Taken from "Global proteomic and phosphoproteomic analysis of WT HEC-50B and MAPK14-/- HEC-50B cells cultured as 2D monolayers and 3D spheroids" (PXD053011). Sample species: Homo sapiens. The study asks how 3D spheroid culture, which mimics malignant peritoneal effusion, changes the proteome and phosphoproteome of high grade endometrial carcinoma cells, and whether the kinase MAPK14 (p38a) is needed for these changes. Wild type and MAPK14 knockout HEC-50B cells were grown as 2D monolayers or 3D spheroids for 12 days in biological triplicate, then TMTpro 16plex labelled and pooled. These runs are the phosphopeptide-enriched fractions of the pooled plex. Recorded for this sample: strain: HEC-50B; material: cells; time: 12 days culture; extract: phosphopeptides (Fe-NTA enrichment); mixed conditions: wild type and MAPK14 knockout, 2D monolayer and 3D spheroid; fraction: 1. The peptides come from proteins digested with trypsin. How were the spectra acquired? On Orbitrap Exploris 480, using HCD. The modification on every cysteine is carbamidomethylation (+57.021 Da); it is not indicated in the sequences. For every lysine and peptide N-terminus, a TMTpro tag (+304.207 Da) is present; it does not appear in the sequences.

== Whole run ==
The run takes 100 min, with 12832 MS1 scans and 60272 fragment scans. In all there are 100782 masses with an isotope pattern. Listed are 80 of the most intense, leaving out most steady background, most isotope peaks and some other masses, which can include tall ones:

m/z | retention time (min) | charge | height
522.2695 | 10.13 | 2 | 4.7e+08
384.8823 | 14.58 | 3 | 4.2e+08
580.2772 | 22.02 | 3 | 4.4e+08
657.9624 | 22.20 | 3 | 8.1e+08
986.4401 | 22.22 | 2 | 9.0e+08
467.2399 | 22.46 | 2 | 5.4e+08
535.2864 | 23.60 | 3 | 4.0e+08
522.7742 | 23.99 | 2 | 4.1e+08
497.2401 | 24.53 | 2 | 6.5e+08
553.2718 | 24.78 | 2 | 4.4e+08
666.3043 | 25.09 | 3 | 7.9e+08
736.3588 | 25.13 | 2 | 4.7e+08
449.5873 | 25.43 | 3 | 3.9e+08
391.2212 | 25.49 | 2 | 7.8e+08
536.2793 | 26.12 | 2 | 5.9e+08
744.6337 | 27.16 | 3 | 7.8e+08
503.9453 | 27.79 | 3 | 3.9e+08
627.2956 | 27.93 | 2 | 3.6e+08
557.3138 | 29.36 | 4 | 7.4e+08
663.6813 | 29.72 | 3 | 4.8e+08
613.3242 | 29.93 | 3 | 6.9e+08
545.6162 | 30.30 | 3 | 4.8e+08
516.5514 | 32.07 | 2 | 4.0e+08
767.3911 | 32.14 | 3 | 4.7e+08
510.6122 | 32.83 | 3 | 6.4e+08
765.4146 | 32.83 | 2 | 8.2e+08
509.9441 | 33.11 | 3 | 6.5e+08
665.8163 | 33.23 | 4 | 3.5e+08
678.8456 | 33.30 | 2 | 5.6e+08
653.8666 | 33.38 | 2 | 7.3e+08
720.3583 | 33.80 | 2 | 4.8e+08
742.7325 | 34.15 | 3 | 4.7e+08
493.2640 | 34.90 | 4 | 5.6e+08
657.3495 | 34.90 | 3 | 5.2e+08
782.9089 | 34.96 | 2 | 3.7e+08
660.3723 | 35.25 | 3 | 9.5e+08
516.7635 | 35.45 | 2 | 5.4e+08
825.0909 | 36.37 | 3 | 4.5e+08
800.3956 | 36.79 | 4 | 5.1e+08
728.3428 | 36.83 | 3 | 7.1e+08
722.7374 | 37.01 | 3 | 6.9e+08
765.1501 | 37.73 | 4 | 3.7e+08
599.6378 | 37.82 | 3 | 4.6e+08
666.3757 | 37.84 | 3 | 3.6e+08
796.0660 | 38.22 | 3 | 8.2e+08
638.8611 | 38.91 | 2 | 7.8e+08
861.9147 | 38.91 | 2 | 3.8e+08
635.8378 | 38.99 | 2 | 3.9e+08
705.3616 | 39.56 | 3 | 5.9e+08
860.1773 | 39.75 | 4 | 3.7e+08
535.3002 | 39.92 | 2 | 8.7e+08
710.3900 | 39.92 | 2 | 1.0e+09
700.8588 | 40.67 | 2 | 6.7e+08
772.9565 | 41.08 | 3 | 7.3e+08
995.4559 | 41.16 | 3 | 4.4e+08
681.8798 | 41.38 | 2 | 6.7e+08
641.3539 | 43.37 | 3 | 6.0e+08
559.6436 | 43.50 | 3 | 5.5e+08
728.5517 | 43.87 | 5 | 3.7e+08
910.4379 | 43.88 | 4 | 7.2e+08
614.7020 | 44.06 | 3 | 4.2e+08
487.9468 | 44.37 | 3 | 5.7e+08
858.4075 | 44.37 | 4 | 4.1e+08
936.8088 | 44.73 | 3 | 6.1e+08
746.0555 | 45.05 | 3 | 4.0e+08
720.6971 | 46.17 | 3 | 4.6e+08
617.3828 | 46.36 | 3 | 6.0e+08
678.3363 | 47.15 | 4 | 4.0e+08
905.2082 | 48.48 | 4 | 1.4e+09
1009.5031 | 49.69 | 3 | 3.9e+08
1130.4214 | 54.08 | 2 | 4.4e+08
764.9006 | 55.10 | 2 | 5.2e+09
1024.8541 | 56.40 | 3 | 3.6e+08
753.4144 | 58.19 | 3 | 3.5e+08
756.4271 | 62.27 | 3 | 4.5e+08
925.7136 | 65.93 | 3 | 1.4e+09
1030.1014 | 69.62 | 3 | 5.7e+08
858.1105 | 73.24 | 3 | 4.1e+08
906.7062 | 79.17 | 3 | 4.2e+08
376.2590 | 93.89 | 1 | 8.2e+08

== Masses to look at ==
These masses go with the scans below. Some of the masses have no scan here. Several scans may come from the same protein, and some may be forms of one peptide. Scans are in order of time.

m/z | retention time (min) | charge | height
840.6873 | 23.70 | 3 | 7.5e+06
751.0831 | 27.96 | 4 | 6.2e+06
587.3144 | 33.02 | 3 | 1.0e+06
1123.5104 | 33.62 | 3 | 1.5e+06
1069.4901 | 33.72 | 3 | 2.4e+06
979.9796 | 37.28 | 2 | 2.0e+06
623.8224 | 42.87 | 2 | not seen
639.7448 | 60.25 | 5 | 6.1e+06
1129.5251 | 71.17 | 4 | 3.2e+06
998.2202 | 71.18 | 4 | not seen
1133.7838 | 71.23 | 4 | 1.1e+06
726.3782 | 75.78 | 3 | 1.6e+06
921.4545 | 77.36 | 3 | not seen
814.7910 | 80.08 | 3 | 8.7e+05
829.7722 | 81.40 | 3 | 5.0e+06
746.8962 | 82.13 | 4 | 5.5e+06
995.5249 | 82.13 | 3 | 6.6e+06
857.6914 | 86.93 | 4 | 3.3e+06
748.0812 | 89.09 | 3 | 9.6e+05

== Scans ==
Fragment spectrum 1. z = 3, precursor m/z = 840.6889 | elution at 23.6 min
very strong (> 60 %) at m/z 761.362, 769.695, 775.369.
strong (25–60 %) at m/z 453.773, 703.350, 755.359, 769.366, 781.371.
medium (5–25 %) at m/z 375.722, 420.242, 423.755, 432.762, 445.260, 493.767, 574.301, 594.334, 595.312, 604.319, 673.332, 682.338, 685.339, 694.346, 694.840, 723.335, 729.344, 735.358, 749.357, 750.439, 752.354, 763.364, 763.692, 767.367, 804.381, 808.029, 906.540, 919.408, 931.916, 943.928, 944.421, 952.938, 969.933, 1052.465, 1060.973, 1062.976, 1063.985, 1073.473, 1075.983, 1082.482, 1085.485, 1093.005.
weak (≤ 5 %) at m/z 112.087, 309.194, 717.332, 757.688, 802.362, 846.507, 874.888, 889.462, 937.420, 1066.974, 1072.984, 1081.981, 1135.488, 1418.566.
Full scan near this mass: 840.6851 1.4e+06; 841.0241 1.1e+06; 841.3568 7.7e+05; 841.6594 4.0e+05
Peak identities: 594.334: y6, 750.439: y7 +R, 375.722: y7++, 906.540: y8 +R, 453.773: y8++, 604.319: y11++ +GED, 420.242: b1 +D, 735.358: b4 +NSN, 445.260: y8-NH3++, 595.312: y11-H2O++, 703.350: y13-H3PO4++, 804.381: b5-H3PO4, 919.408: b6-H3PO4, 808.029: precursor-H3PO4+++, 112.087: imm. R-NH3
Peptide candidates: {"DNSNS[+79.9663]DS[+79.9663]EGEDRRPAGPPR": "likely, 80%", "DNS[+79.9663]NSDS[+79.9663]EGEDRRPAGPPR": "unlikely, 5%"}
Same sequence; the site is what is uncertain.
From: NFATC2-interacting protein (NFATC2IP, Q8NCF5)

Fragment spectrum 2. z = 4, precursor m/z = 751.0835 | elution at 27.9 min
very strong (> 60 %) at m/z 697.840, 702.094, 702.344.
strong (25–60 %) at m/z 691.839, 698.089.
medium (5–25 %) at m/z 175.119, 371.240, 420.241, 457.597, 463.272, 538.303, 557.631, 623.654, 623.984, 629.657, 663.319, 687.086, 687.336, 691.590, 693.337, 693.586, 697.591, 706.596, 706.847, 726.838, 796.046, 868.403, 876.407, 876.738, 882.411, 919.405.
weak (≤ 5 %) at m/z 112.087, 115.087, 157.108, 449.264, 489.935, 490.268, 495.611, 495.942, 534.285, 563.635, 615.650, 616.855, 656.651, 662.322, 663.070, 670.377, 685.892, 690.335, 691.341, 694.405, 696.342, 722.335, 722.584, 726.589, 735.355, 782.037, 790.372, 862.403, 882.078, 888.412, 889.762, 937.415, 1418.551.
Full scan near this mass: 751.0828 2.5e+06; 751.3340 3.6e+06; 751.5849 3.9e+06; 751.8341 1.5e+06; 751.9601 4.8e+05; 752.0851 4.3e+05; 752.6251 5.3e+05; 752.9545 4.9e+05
Peak identities: 175.119: y1 +R, 371.240: y3 +PV, 538.303: y10++, 694.405: y12++ +RR, 463.272: y12+++, 563.635: y15+++ +GED, 662.322: y17+++ +S[+79.9663]E, 420.241: b1 +D, 534.285: b2 +N, 735.355: b4 +SN, 157.108: y1-H2O, 685.892: y12-NH3++, 919.405: b6-H3PO4, 726.589: precursor-H3PO4++++, 112.087: imm. R-NH3, 726.838: precursor-H3PO4++++ 13C
Peptide candidates: {"DNSNS[+79.9663]DS[+79.9663]EGEDRRPAGPPREPVR": "likely, 75%", "DNS[+79.9663]NSDS[+79.9663]EGEDRRPAGPPREPVR": "unlikely, 10%"}
Same sequence; the site is what is uncertain.
From: NFATC2-interacting protein (NFATC2IP, Q8NCF5)

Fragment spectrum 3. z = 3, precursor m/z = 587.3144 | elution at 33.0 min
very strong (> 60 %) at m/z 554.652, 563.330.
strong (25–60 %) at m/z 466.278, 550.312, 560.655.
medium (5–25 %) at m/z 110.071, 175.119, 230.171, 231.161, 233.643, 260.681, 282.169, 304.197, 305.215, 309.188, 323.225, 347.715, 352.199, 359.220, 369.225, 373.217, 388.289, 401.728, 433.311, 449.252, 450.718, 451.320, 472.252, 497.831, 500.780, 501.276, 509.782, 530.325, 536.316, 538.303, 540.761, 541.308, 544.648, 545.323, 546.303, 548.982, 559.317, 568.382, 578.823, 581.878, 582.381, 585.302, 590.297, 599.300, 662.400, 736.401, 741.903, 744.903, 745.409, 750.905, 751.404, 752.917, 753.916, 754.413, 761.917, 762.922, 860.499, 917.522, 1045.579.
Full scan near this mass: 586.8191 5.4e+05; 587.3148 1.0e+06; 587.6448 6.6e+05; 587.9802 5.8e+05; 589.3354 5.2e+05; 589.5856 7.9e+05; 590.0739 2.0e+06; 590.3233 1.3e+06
Peak identities: 175.119: y1 +R, 369.225: y3 +PP, 466.278: y4 +P, 233.643: y4++, 563.330: y5 +P, 282.169: y5++, 662.400: y6 +V, 860.499: y8 +PT, 917.522: y9 +G, 1045.579: y10 +Q, 231.161: b1++ +R, 450.718: b5++, 599.300: b8++ +PTV, 352.199: y3-NH3, 449.252: y4-NH3, 546.303: y5-NH3, 309.188: b3-H3PO4++, 373.217: b4-H3PO4++, 401.728: b5-H3PO4++, 500.780: b7-H3PO4++, 540.761: b7-H2O++, 550.312: b8-H3PO4++, 590.297: b8-H2O++, 554.652: precursor-H3PO4+++, 305.215: tag ion
Peptide candidates: {"RSS[+79.9663]QGPTVPPPPR": "likely, 70%", "RS[+79.9663]SQGPTVPPPPR": "unlikely, 20%"}
Same sequence; the site is what is uncertain.
From: Transmembrane protein 163 (TMEM163, Q8TC26)

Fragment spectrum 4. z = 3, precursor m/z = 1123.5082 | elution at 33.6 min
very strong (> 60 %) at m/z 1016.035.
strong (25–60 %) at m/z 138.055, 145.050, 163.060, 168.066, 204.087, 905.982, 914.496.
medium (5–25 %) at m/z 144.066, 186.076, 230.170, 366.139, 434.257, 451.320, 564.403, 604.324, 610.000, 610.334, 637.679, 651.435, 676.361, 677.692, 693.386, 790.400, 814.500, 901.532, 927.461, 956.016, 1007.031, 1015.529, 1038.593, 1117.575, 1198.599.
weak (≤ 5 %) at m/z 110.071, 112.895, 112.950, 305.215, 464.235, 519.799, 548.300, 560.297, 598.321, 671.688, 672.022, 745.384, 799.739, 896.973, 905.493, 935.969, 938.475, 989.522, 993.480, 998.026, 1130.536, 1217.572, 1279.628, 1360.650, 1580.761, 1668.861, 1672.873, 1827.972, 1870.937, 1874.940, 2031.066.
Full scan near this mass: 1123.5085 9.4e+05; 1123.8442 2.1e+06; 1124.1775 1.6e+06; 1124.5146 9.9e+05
Peak identities: 451.320: y1 +K, 564.403: y2 +L, 651.435: y3 +S, 814.500: y4 +Y, 901.532: y5 +S, 1038.593: y6 +H, 519.799: y6++, 434.257: b1 +E, 548.300: b2 +N, 676.361: b3 +Q, 790.400: b4 +N, 927.461: b5 +H, 464.235: b5++, 1360.650: b9-NH3, 138.055: ox HexNAc fragment, 144.066: ox HexNAc fragment, 168.066: ox HexNAc-2H2O, 186.076: ox HexNAc-H2O, 204.087: ox HexNAc, 366.139: ox HexHexNAc, 610.000: Y0+++, 677.692: Y1+++, 745.384: Y2+++, 914.496: Y0++, 1016.035: Y1++, 1117.575: Y2++, 1198.599: Y3++, 1279.628: Y4++, 1827.972: Y0, 2031.066: Y1, 110.071: imm. H, 305.215: tag ion, 610.334: Y0+++ 13C
Peptide candidates: {"ENQN[+1540.5285]HSYSLK": "probable, 90%"}
From: Integrin alpha-V (ITGAV, P06756)

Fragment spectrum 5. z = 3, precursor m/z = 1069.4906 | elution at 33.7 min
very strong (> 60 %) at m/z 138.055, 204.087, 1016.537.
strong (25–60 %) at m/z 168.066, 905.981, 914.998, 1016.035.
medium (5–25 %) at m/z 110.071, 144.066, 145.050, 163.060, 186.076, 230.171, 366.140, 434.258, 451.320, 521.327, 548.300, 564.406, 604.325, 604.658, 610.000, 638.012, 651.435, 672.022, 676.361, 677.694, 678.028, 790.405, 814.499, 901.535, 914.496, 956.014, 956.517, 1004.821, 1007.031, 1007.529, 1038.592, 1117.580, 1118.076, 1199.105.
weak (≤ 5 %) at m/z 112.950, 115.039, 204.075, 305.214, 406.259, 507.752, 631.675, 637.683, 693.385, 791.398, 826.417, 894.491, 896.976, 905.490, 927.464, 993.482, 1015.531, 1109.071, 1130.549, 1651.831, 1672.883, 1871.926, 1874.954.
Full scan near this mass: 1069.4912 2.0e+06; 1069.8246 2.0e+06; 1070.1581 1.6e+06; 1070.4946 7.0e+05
Peak identities: 451.320: y1 +K, 564.406: y2 +L, 651.435: y3 +S, 814.499: y4 +Y, 901.535: y5 +S, 1038.592: y6 +H, 434.258: b1 +E, 548.300: b2 +N, 676.361: b3 +Q, 790.405: b4 +N, 927.464: b5 +H, 507.752: b6++ +S, 406.259: a1, 138.055: ox HexNAc fragment, 144.066: ox HexNAc fragment, 168.066: ox HexNAc-2H2O, 186.076: ox HexNAc-H2O, 204.087: ox HexNAc, 366.140: ox HexHexNAc, 610.000: Y0+++, 677.694: Y1+++, 914.496: Y0++, 1016.035: Y1++, 1117.580: Y2++, 110.071: imm. H, 305.214: tag ion, 678.028: Y1+++ 13C, 914.998: Y0++ 13C, 1016.537: Y1++ 13C, 1118.076: Y2++ 13C
Peptide candidates: {"ENQN[+1378.4757]HSYSLK": "probable, 90%"}
From: Integrin alpha-V (ITGAV, P06756)

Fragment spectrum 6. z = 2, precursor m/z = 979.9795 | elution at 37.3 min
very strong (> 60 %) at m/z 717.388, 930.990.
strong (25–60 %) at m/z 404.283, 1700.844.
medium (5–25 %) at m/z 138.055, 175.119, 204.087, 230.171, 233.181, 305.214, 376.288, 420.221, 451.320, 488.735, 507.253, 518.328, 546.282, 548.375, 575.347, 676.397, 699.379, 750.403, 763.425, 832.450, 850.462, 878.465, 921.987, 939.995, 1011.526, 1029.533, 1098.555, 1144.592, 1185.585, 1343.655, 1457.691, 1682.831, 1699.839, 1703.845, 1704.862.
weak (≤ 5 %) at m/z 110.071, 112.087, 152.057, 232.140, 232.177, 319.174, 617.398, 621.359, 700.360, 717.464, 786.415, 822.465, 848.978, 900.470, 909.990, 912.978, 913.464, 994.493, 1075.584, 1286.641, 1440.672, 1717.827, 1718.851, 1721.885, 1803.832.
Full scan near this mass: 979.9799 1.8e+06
Peak identities: 175.119: y1 +R, 232.140: y2 +G, 319.174: y3 +S, 420.221: y4 +T, 507.253: y5 +S, 717.388: y7 +PL, 404.283: b1 +V, 518.328: b2 +N, 575.347: b3 +G, 676.397: b4 +T, 763.425: b5 +S, 850.462: b6 +S, 1075.584: b8 +PQ, 699.379: y7-H2O, 700.360: y7-NH3, 786.415: y8-H3PO4, 1011.526: y10-H3PO4, 1098.555: y11-H3PO4, 1185.585: y12-H3PO4, 1286.641: y13-H3PO4, 1343.655: y14-H3PO4, 1457.691: y15-H3PO4, 832.450: b6-H2O, 1144.592: b9-H3PO4, 376.288: a1, 822.465: a6, 930.990: precursor-H3PO4++, 112.087: imm. R-NH3, 305.214: tag ion
Peptide candidates: {"VNGTSSPQS[+79.9663]PLSTSGR": "confident, 99%"}
From: Apoptosis-stimulating of p53 protein 1 (PPP1R13B, Q96KQ4)

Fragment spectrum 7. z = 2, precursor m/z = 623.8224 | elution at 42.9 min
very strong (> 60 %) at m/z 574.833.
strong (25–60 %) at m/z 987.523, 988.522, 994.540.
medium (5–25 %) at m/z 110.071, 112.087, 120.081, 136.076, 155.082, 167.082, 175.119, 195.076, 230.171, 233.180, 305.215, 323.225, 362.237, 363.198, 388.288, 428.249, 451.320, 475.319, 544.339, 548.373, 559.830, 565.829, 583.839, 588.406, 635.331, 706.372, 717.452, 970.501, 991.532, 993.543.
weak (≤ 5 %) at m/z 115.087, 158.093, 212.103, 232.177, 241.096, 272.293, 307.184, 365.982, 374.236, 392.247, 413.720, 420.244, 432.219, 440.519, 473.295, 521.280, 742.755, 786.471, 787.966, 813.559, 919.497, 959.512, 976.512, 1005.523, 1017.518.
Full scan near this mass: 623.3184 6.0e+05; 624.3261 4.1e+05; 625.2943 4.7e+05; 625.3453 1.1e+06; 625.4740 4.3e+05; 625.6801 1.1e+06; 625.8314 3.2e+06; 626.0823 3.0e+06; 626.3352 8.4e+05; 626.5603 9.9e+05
Peak identities: 175.119: y1 +R, 363.198: y3 +ST, 362.237: b1 +G, 475.319: b2 +L, 588.406: b3 +L, 717.452: b4 +E, 158.093: y1-NH3, 432.219: y4-H3PO4, 786.471: b5-H3PO4, 574.833: precursor-H3PO4++, 112.087: imm. R-NH3, 305.215: tag ion
Peptide candidates: {"GLLES[+79.9663]STR": "probable, 95%"}
From: Transmembrane protein 163 (TMEM163, Q8TC26)

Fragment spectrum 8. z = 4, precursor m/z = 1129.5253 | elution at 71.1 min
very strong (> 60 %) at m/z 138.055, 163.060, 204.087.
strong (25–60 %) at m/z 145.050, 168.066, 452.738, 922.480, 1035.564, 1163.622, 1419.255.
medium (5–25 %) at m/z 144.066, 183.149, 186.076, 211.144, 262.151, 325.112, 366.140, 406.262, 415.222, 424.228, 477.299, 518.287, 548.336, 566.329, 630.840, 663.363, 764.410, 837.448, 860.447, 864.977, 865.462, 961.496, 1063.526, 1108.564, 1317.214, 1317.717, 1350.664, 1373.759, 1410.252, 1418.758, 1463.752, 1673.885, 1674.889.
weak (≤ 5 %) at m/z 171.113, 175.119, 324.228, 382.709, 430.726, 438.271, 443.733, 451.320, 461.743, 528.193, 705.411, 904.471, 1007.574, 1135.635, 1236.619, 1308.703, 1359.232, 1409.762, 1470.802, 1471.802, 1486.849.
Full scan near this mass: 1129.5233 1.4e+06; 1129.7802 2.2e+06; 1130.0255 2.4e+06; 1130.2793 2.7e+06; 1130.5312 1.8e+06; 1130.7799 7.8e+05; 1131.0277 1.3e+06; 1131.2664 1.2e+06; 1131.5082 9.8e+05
Peak identities: 175.119: y1 +R, 262.151: y2 +S, 630.840: y11++, 1470.802: y13 +PI, 406.262: b1 +T, 477.299: b2 +A, 548.336: b3 +A, 663.363: b4 +D, 764.410: b5 +T, 865.462: b6 +T, 922.480: b7 +G, 1035.564: b8 +L, 1163.622: b9 +Q, 1373.759: b11 +PI, 1486.849: b12 +L, 904.471: b7-H2O, 1007.574: a8, 1135.635: a9, 138.055: ox HexNAc fragment, 144.066: ox HexNAc fragment, 168.066: ox HexNAc-2H2O, 186.076: ox HexNAc-H2O, 204.087: ox HexNAc, 366.140: ox HexHexNAc, 528.193: ox Hex2HexNAc, 1317.214: Y0++, 1418.758: Y1++, 171.113: int(GL), 183.149: int(PI-CO), 211.144: int(PI), 324.228: int(PIL), 438.271: int(PILN), 566.329: int(PILNQ), 1317.717: Y0++ 13C, 1419.255: Y1++ 13C, 1471.802: y13 13C
Peptide candidates: {"TAADTTGLQPILNQFTPANISR plus an N-glycan near 1882 Da; its composition is open": "probable, 90%"}
From: Integrin alpha-V (ITGAV, P06756)

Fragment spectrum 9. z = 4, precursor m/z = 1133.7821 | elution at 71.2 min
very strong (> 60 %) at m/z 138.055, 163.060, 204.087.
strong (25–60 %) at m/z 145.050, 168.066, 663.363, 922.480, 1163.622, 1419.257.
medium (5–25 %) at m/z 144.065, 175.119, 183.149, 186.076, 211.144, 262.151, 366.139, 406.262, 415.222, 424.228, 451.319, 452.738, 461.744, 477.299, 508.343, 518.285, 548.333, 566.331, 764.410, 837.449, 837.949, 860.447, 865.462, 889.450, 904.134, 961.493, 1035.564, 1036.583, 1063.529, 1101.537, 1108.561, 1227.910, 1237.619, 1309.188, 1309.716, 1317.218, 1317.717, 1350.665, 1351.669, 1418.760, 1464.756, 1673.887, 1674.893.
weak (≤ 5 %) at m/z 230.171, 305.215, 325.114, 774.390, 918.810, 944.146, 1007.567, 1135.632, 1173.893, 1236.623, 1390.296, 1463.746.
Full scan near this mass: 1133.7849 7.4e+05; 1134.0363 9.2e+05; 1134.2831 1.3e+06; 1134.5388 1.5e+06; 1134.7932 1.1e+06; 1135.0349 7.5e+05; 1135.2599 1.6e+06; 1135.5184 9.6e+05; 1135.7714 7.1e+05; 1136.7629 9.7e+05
Peak identities: 175.119: y1 +R, 262.151: y2 +S, 406.262: b1 +T, 477.299: b2 +A, 548.333: b3 +A, 663.363: b4 +D, 764.410: b5 +T, 865.462: b6 +T, 922.480: b7 +G, 1035.564: b8 +L, 1163.622: b9 +Q, 1007.567: a8, 1135.632: a9, 138.055: ox HexNAc fragment, 144.065: ox HexNAc fragment, 168.066: ox HexNAc-2H2O, 186.076: ox HexNAc-H2O, 204.087: ox HexNAc, 366.139: ox HexHexNAc, 1317.218: Y0++, 1418.760: Y1++, 183.149: int(PI-CO), 211.144: int(PI), 566.331: int(PILNQ), 305.215: tag ion, 1317.717: Y0++ 13C, 1419.257: Y1++ 13C
Peptide candidates: {"TAADTTGLQPILNQFTPANISR carrying about 1899 Da of N-glycan of unsettled composition": "probable, 90%"}
From: Integrin alpha-V (ITGAV, P06756)

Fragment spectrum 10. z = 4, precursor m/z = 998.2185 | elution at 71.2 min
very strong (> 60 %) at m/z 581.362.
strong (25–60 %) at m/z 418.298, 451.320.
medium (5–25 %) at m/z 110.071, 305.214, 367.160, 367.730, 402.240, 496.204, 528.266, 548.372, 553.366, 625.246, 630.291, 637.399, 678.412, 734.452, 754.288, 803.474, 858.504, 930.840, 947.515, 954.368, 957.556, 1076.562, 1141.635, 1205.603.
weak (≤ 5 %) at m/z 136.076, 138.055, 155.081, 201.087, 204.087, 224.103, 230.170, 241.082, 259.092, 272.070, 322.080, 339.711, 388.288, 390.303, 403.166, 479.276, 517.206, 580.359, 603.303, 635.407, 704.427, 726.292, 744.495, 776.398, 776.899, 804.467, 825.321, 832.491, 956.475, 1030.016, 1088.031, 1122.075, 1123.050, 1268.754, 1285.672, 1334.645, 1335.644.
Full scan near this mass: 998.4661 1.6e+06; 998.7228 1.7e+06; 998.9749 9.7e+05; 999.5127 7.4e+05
Peak identities: 451.320: y1 +K, 637.399: y2 +W, 734.452: y3 +P, 367.730: y3++, 528.266: y6++ +PGS[+79.9663], 418.298: b1 +L, 581.362: b2 +Y, 678.412: b3 +P, 832.491: b5 +PG, 947.515: b6 +D, 1076.562: b7 +E, 1205.603: b8 +E, 1334.645: b9 +E, 803.474: y4-H3PO4, 402.240: y4-H3PO4++, 957.556: y6-H3PO4, 479.276: y6-H3PO4++, 1141.635: y8-H3PO4, 776.398: y12-H3PO4++, 1030.016: y17-H3PO4++, 1123.050: y19-H3PO4++, 390.303: a1, 553.366: a2, 155.081: int(PG), 201.087: int(EA), 241.082: int(EE-H2O), 259.092: int(EE), 322.080: int(PGS[+79.9663]), 367.160: int(PPGD), 496.204: int(PPGDE), 625.246: int(PPGDEE), 110.071: imm. H, 136.076: imm. Y, 305.214: tag ion, 776.899: y12-H3PO4++ 13C, 1335.644: b9 13C
Peptide candidates: {"LYPPGDEEEAELADSSGLYHEGSPSPGS[+79.9663]PWK": "confident, 99%"}
From: NFATC2-interacting protein (NFATC2IP, Q8NCF5)

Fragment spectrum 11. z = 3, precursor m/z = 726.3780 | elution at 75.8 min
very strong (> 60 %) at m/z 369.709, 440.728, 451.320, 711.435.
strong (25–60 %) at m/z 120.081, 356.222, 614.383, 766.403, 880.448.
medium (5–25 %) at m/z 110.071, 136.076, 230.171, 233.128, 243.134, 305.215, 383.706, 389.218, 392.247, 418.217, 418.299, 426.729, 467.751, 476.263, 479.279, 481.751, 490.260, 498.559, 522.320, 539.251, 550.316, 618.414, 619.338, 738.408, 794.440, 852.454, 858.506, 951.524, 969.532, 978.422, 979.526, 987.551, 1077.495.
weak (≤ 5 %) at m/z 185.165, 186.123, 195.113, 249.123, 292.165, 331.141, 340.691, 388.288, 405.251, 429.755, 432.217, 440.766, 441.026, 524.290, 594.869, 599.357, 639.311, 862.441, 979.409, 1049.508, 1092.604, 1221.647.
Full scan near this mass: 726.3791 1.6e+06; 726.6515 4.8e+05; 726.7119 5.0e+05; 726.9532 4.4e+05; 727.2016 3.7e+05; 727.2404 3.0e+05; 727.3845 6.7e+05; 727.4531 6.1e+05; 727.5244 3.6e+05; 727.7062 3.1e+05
Peak identities: 451.320: y1 +K, 614.383: y2 +Y, 711.435: y3 +P, 356.222: y3++, 858.506: y4 +F, 429.755: y4++, 987.551: y5 +E, 392.247: b1 +S, 479.279: b2 +S, 550.316: b3 +A, 978.422: b6 +S[+79.9663]FN, 1077.495: b7 +V, 969.532: y5-H2O, 619.338: b4-H3PO4, 766.403: b5-H3PO4, 880.448: b6-H3PO4, 1092.604: b8-H3PO4, 1221.647: b9-H3PO4, 522.320: a3, 243.134: int(IE), 120.081: imm. F, 136.076: imm. Y, 305.215: tag ion
Peptide candidates: {"SSAS[+79.9663]FNVIEFPYK": "confident, 99%"}
From: Integrin alpha-V (ITGAV, P06756)

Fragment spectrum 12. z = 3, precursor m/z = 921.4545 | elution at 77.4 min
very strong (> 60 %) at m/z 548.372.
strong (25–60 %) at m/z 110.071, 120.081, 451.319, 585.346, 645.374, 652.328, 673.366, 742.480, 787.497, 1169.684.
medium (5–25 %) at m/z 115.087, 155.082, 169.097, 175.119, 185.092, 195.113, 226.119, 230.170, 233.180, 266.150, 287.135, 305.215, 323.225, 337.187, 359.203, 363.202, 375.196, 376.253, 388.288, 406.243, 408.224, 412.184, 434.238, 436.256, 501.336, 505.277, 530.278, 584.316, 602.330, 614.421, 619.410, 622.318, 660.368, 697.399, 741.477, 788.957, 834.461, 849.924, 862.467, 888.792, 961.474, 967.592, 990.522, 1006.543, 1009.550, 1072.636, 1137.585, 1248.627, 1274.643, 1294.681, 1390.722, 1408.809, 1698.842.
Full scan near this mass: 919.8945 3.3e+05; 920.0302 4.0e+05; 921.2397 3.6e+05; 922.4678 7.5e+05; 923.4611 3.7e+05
Peak identities: 175.119: y1 +R, 359.203: y3 +PS, 436.256: b1 +M, 652.328: b3 +SE, 862.467: b5 +PL, 990.522: b6 +Q, 1390.722: b10, 584.316: y6-H3PO4, 697.399: y7-H3PO4, 834.461: y8-H3PO4, 1006.543: y10-H3PO4, 1137.585: y11-H3PO4, 1274.643: y12-H3PO4, 505.277: b2-H2O, 888.792: precursor-H3PO4+++, 110.071: imm. H, 305.215: tag ion
Peptide candidates: {"MSEPLQSVVDHMATHLGVS[+79.9663]PSR": "probable, 90%"}
From: NFATC2-interacting protein (NFATC2IP, Q8NCF5)

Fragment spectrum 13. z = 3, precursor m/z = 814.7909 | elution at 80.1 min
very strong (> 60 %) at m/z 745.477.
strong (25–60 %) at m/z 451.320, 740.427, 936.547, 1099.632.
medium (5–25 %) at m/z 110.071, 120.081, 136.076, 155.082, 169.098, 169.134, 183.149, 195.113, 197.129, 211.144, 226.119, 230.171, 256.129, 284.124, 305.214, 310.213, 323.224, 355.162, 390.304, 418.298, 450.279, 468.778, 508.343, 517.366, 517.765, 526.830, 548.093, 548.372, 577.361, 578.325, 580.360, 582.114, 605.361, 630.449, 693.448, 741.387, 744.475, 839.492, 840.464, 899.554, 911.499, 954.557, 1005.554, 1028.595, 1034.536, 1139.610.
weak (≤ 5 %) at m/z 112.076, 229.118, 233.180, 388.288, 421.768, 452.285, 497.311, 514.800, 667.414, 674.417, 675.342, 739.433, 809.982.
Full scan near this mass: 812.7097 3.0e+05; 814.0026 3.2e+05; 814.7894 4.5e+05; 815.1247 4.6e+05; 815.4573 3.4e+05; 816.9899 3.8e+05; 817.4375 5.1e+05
Peak identities: 451.320: y1 +K, 508.343: y2 +G, 675.342: y3 +S[+79.9663], 517.765: y6++ +PVY, 418.298: b1 +L, 517.366: b2 +V, 630.449: b3 +L, 745.477: b4 +D, 899.554: b6 +PG, 1028.595: b7 +E, 1099.632: b8 +A, 577.361: y3-H3PO4, 740.427: y4-H3PO4, 839.492: y5-H3PO4, 936.547: y6-H3PO4, 468.778: y6-H3PO4++, 390.304: a1, 155.082: int(PG), 169.098: int(AP), 169.134: int(VP-CO), 183.149: int(PL-CO), 197.129: int(VP), 211.144: int(PL), 229.118: int(LD), 284.124: int(PGE), 310.213: int(PLV), 355.162: int(PGEA), 136.076: imm. Y, 305.214: tag ion
Peptide candidates: {"LVLDPGEAPLVPVYS[+79.9663]GK": "confident, 99%"}
From: NFATC2-interacting protein (NFATC2IP, Q8NCF5)

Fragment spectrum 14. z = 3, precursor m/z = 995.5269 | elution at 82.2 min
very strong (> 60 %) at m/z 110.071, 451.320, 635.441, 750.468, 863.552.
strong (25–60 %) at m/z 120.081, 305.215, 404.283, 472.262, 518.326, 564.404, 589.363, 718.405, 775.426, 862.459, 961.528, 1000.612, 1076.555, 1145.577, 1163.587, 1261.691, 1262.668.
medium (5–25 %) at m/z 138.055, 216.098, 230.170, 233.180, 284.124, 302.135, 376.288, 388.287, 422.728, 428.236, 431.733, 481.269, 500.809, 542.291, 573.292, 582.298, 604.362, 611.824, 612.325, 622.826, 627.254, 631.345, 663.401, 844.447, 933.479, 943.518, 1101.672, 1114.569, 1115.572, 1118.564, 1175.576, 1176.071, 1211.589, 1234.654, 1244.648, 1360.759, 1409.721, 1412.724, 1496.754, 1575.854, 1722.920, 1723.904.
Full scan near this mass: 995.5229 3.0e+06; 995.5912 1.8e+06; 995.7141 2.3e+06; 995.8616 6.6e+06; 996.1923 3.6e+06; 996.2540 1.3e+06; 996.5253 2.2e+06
Peak identities: 451.320: y1 +K, 564.404: y2 +L, 635.441: y3 +A, 750.468: y4 +D, 863.552: y5 +L, 1000.612: y6 +H, 500.809: y6++, 1261.691: y8 +CT, 631.345: y8++, 1360.759: y9 +V, 1575.854: y11 +SQ, 1722.920: y12 +F, 404.283: b1 +V, 518.326: b2 +N, 589.363: b3 +A, 718.405: b4 +E, 775.426: b5 +G, 862.459: b6 +S, 961.528: b7 +V, 1076.555: b8 +D, 1163.587: b9 +S, 1409.721: b11 +VF, 1496.754: b12 +S, 1175.576: b19++, 844.447: b6-H2O, 943.518: b7-H2O, 1145.577: b9-H2O, 1244.648: b10-H2O, 376.288: a1, 216.098: int(SQ), 284.124: int(SVD-H2O), 302.135: int(SVD), 110.071: imm. H, 120.081: imm. F, 305.215: tag ion, 1176.071: b19++ 13C
Peptide candidates: {"VNAEGSVDSVFSQVCTHLDALK": "confident, 99%"}
From: Adenylate kinase isoenzyme 1 (AK1, P00568)

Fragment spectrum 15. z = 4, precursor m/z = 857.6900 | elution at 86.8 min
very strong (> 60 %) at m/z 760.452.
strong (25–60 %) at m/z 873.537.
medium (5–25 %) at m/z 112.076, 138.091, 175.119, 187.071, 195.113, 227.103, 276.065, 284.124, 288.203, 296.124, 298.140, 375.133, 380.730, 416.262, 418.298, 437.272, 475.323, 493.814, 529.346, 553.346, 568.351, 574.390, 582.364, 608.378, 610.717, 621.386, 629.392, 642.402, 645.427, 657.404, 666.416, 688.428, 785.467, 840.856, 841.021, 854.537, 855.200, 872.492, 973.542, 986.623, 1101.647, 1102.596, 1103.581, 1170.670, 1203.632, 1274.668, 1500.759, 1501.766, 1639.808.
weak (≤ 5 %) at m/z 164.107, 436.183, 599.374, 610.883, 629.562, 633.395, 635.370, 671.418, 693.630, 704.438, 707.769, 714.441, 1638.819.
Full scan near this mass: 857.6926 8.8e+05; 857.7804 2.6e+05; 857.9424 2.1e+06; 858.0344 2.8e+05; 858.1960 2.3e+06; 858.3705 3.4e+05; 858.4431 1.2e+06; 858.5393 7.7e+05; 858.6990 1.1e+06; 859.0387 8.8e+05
Peak identities: 175.119: y1 +R, 288.203: y2 +L, 416.262: y3 +Q, 529.346: y4 +L, 657.404: y5 +Q, 785.467: y6 +Q, 872.492: y7 +S, 973.542: y8 +T, 1203.632: y10 +TE, 1274.668: y11 +A, 1500.759: y13 +PE, 418.298: b1 +L, 475.323: b2 +G, 574.390: b3 +V, 645.427: b4 +A, 760.452: b5 +D, 873.537: b6 +I, 986.623: b7 +I, 1101.647: b8 +D, 187.071: int(AD), 227.103: int(PE), 276.065: int(DC), 298.140: int(PEA), 375.133: int(DCV), 1501.766: y13 13C
Peptide candidates: {"LGVADIIDCVVLTSS[+79.9663]PEATETSQQLQLR": "likely, 70%", "LGVADIIDCVVLTS[+79.9663]SPEATETSQQLQLR": "unlikely, 20%", "LGVADIIDCVVLT[+79.9663]SSPEATETSQQLQLR": "unlikely, 10%"}
Same sequence; the site is what is uncertain.
From: NFATC2-interacting protein (NFATC2IP, Q8NCF5)

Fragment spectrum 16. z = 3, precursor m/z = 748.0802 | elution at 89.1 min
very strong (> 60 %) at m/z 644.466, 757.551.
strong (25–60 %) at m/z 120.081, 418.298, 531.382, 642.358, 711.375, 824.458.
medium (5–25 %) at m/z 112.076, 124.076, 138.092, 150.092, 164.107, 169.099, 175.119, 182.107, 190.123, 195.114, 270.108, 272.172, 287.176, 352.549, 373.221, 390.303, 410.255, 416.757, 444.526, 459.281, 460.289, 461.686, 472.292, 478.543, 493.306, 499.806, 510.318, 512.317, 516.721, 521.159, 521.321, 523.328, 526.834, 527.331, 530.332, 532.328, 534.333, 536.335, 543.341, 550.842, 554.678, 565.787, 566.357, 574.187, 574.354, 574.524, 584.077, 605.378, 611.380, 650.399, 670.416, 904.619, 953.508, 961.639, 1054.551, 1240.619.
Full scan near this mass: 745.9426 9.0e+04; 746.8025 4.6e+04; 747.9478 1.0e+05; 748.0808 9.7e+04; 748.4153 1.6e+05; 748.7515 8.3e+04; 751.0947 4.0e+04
Peak identities: 175.119: y1 +R, 272.172: y2 +P, 373.221: y3 +T, 642.358: y6 +PTA, 418.298: b1 +I, 531.382: b2 +L, 644.466: b3 +L, 757.551: b4 +L, 904.619: b5 +F, 961.639: b6 +G, 711.375: y7-H3PO4, 824.458: y8-H3PO4, 953.508: y9-H3PO4, 1054.551: y10-H3PO4, 1240.619: y12-H3PO4, 390.303: a1, 120.081: imm. F
Peptide candidates: {"ILLLFGETELS[+79.9663]PTATPR": "probable, 90%"}
From: NFATC2-interacting protein (NFATC2IP, Q8NCF5)

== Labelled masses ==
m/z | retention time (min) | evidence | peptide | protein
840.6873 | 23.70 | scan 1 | DNSNS[+79.9663]DS[+79.9663]EGEDRRPAGPPR (site uncertain) | NFATC2IP
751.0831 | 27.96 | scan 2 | DNSNS[+79.9663]DS[+79.9663]EGEDRRPAGPPREPVR (site uncertain) | NFATC2IP
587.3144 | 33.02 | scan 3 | RSS[+79.9663]QGPTVPPPPR (site uncertain) | TMEM163
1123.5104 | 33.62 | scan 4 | ENQN[+1540.5285]HSYSLK | ITGAV
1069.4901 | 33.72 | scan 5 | ENQN[+1378.4757]HSYSLK | ITGAV
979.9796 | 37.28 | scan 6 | VNGTSSPQS[+79.9663]PLSTSGR | PPP1R13B
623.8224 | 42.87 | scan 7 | GLLES[+79.9663]STR | TMEM163
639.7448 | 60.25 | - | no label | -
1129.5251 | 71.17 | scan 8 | TAADTTGLQPILNQFTPANISR, glycosylated (about 1882 Da of glycan, composition uncertain) | ITGAV
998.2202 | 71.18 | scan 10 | LYPPGDEEEAELADSSGLYHEGSPSPGS[+79.9663]PWK | NFATC2IP
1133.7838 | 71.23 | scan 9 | TAADTTGLQPILNQFTPANISR plus an N-glycan near 1899 Da; its composition is open | ITGAV
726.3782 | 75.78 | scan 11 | SSAS[+79.9663]FNVIEFPYK | ITGAV
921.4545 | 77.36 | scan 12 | MSEPLQSVVDHMATHLGVS[+79.9663]PSR | NFATC2IP
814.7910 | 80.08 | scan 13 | LVLDPGEAPLVPVYS[+79.9663]GK | NFATC2IP
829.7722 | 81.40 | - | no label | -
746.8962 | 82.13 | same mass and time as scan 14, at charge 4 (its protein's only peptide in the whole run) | VNAEGSVDSVFSQVCTHLDALK | AK1 (rests on one peptide)
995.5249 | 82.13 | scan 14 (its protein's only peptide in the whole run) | VNAEGSVDSVFSQVCTHLDALK | AK1 (rests on one peptide)
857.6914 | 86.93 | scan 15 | LGVADIIDCVVLTSS[+79.9663]PEATETSQQLQLR (site uncertain) | NFATC2IP
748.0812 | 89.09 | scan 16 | ILLLFGETELS[+79.9663]PTATPR | NFATC2IP

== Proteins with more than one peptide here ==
- Scans 1, 2, 10, 12, 13, 15 and 16: 7 peptides of NFATC2-interacting protein (NFATC2IP, Q8NCF5). These scans cover residues 86-108, 113-129, 146-176, 282-320 and 324-351 of its 419 residues.
- Scans 3 and 7: 2 peptides of Transmembrane protein 163 (TMEM163, Q8TC26). These scans cover residues 10-22 and 68-75 of its 289 residues.
- Scans 4, 5, 8, 9 and 11: 3 peptides of Integrin alpha-V (ITGAV, P06756). These scans cover residues 597-618 and 942-964 of its 1048 residues.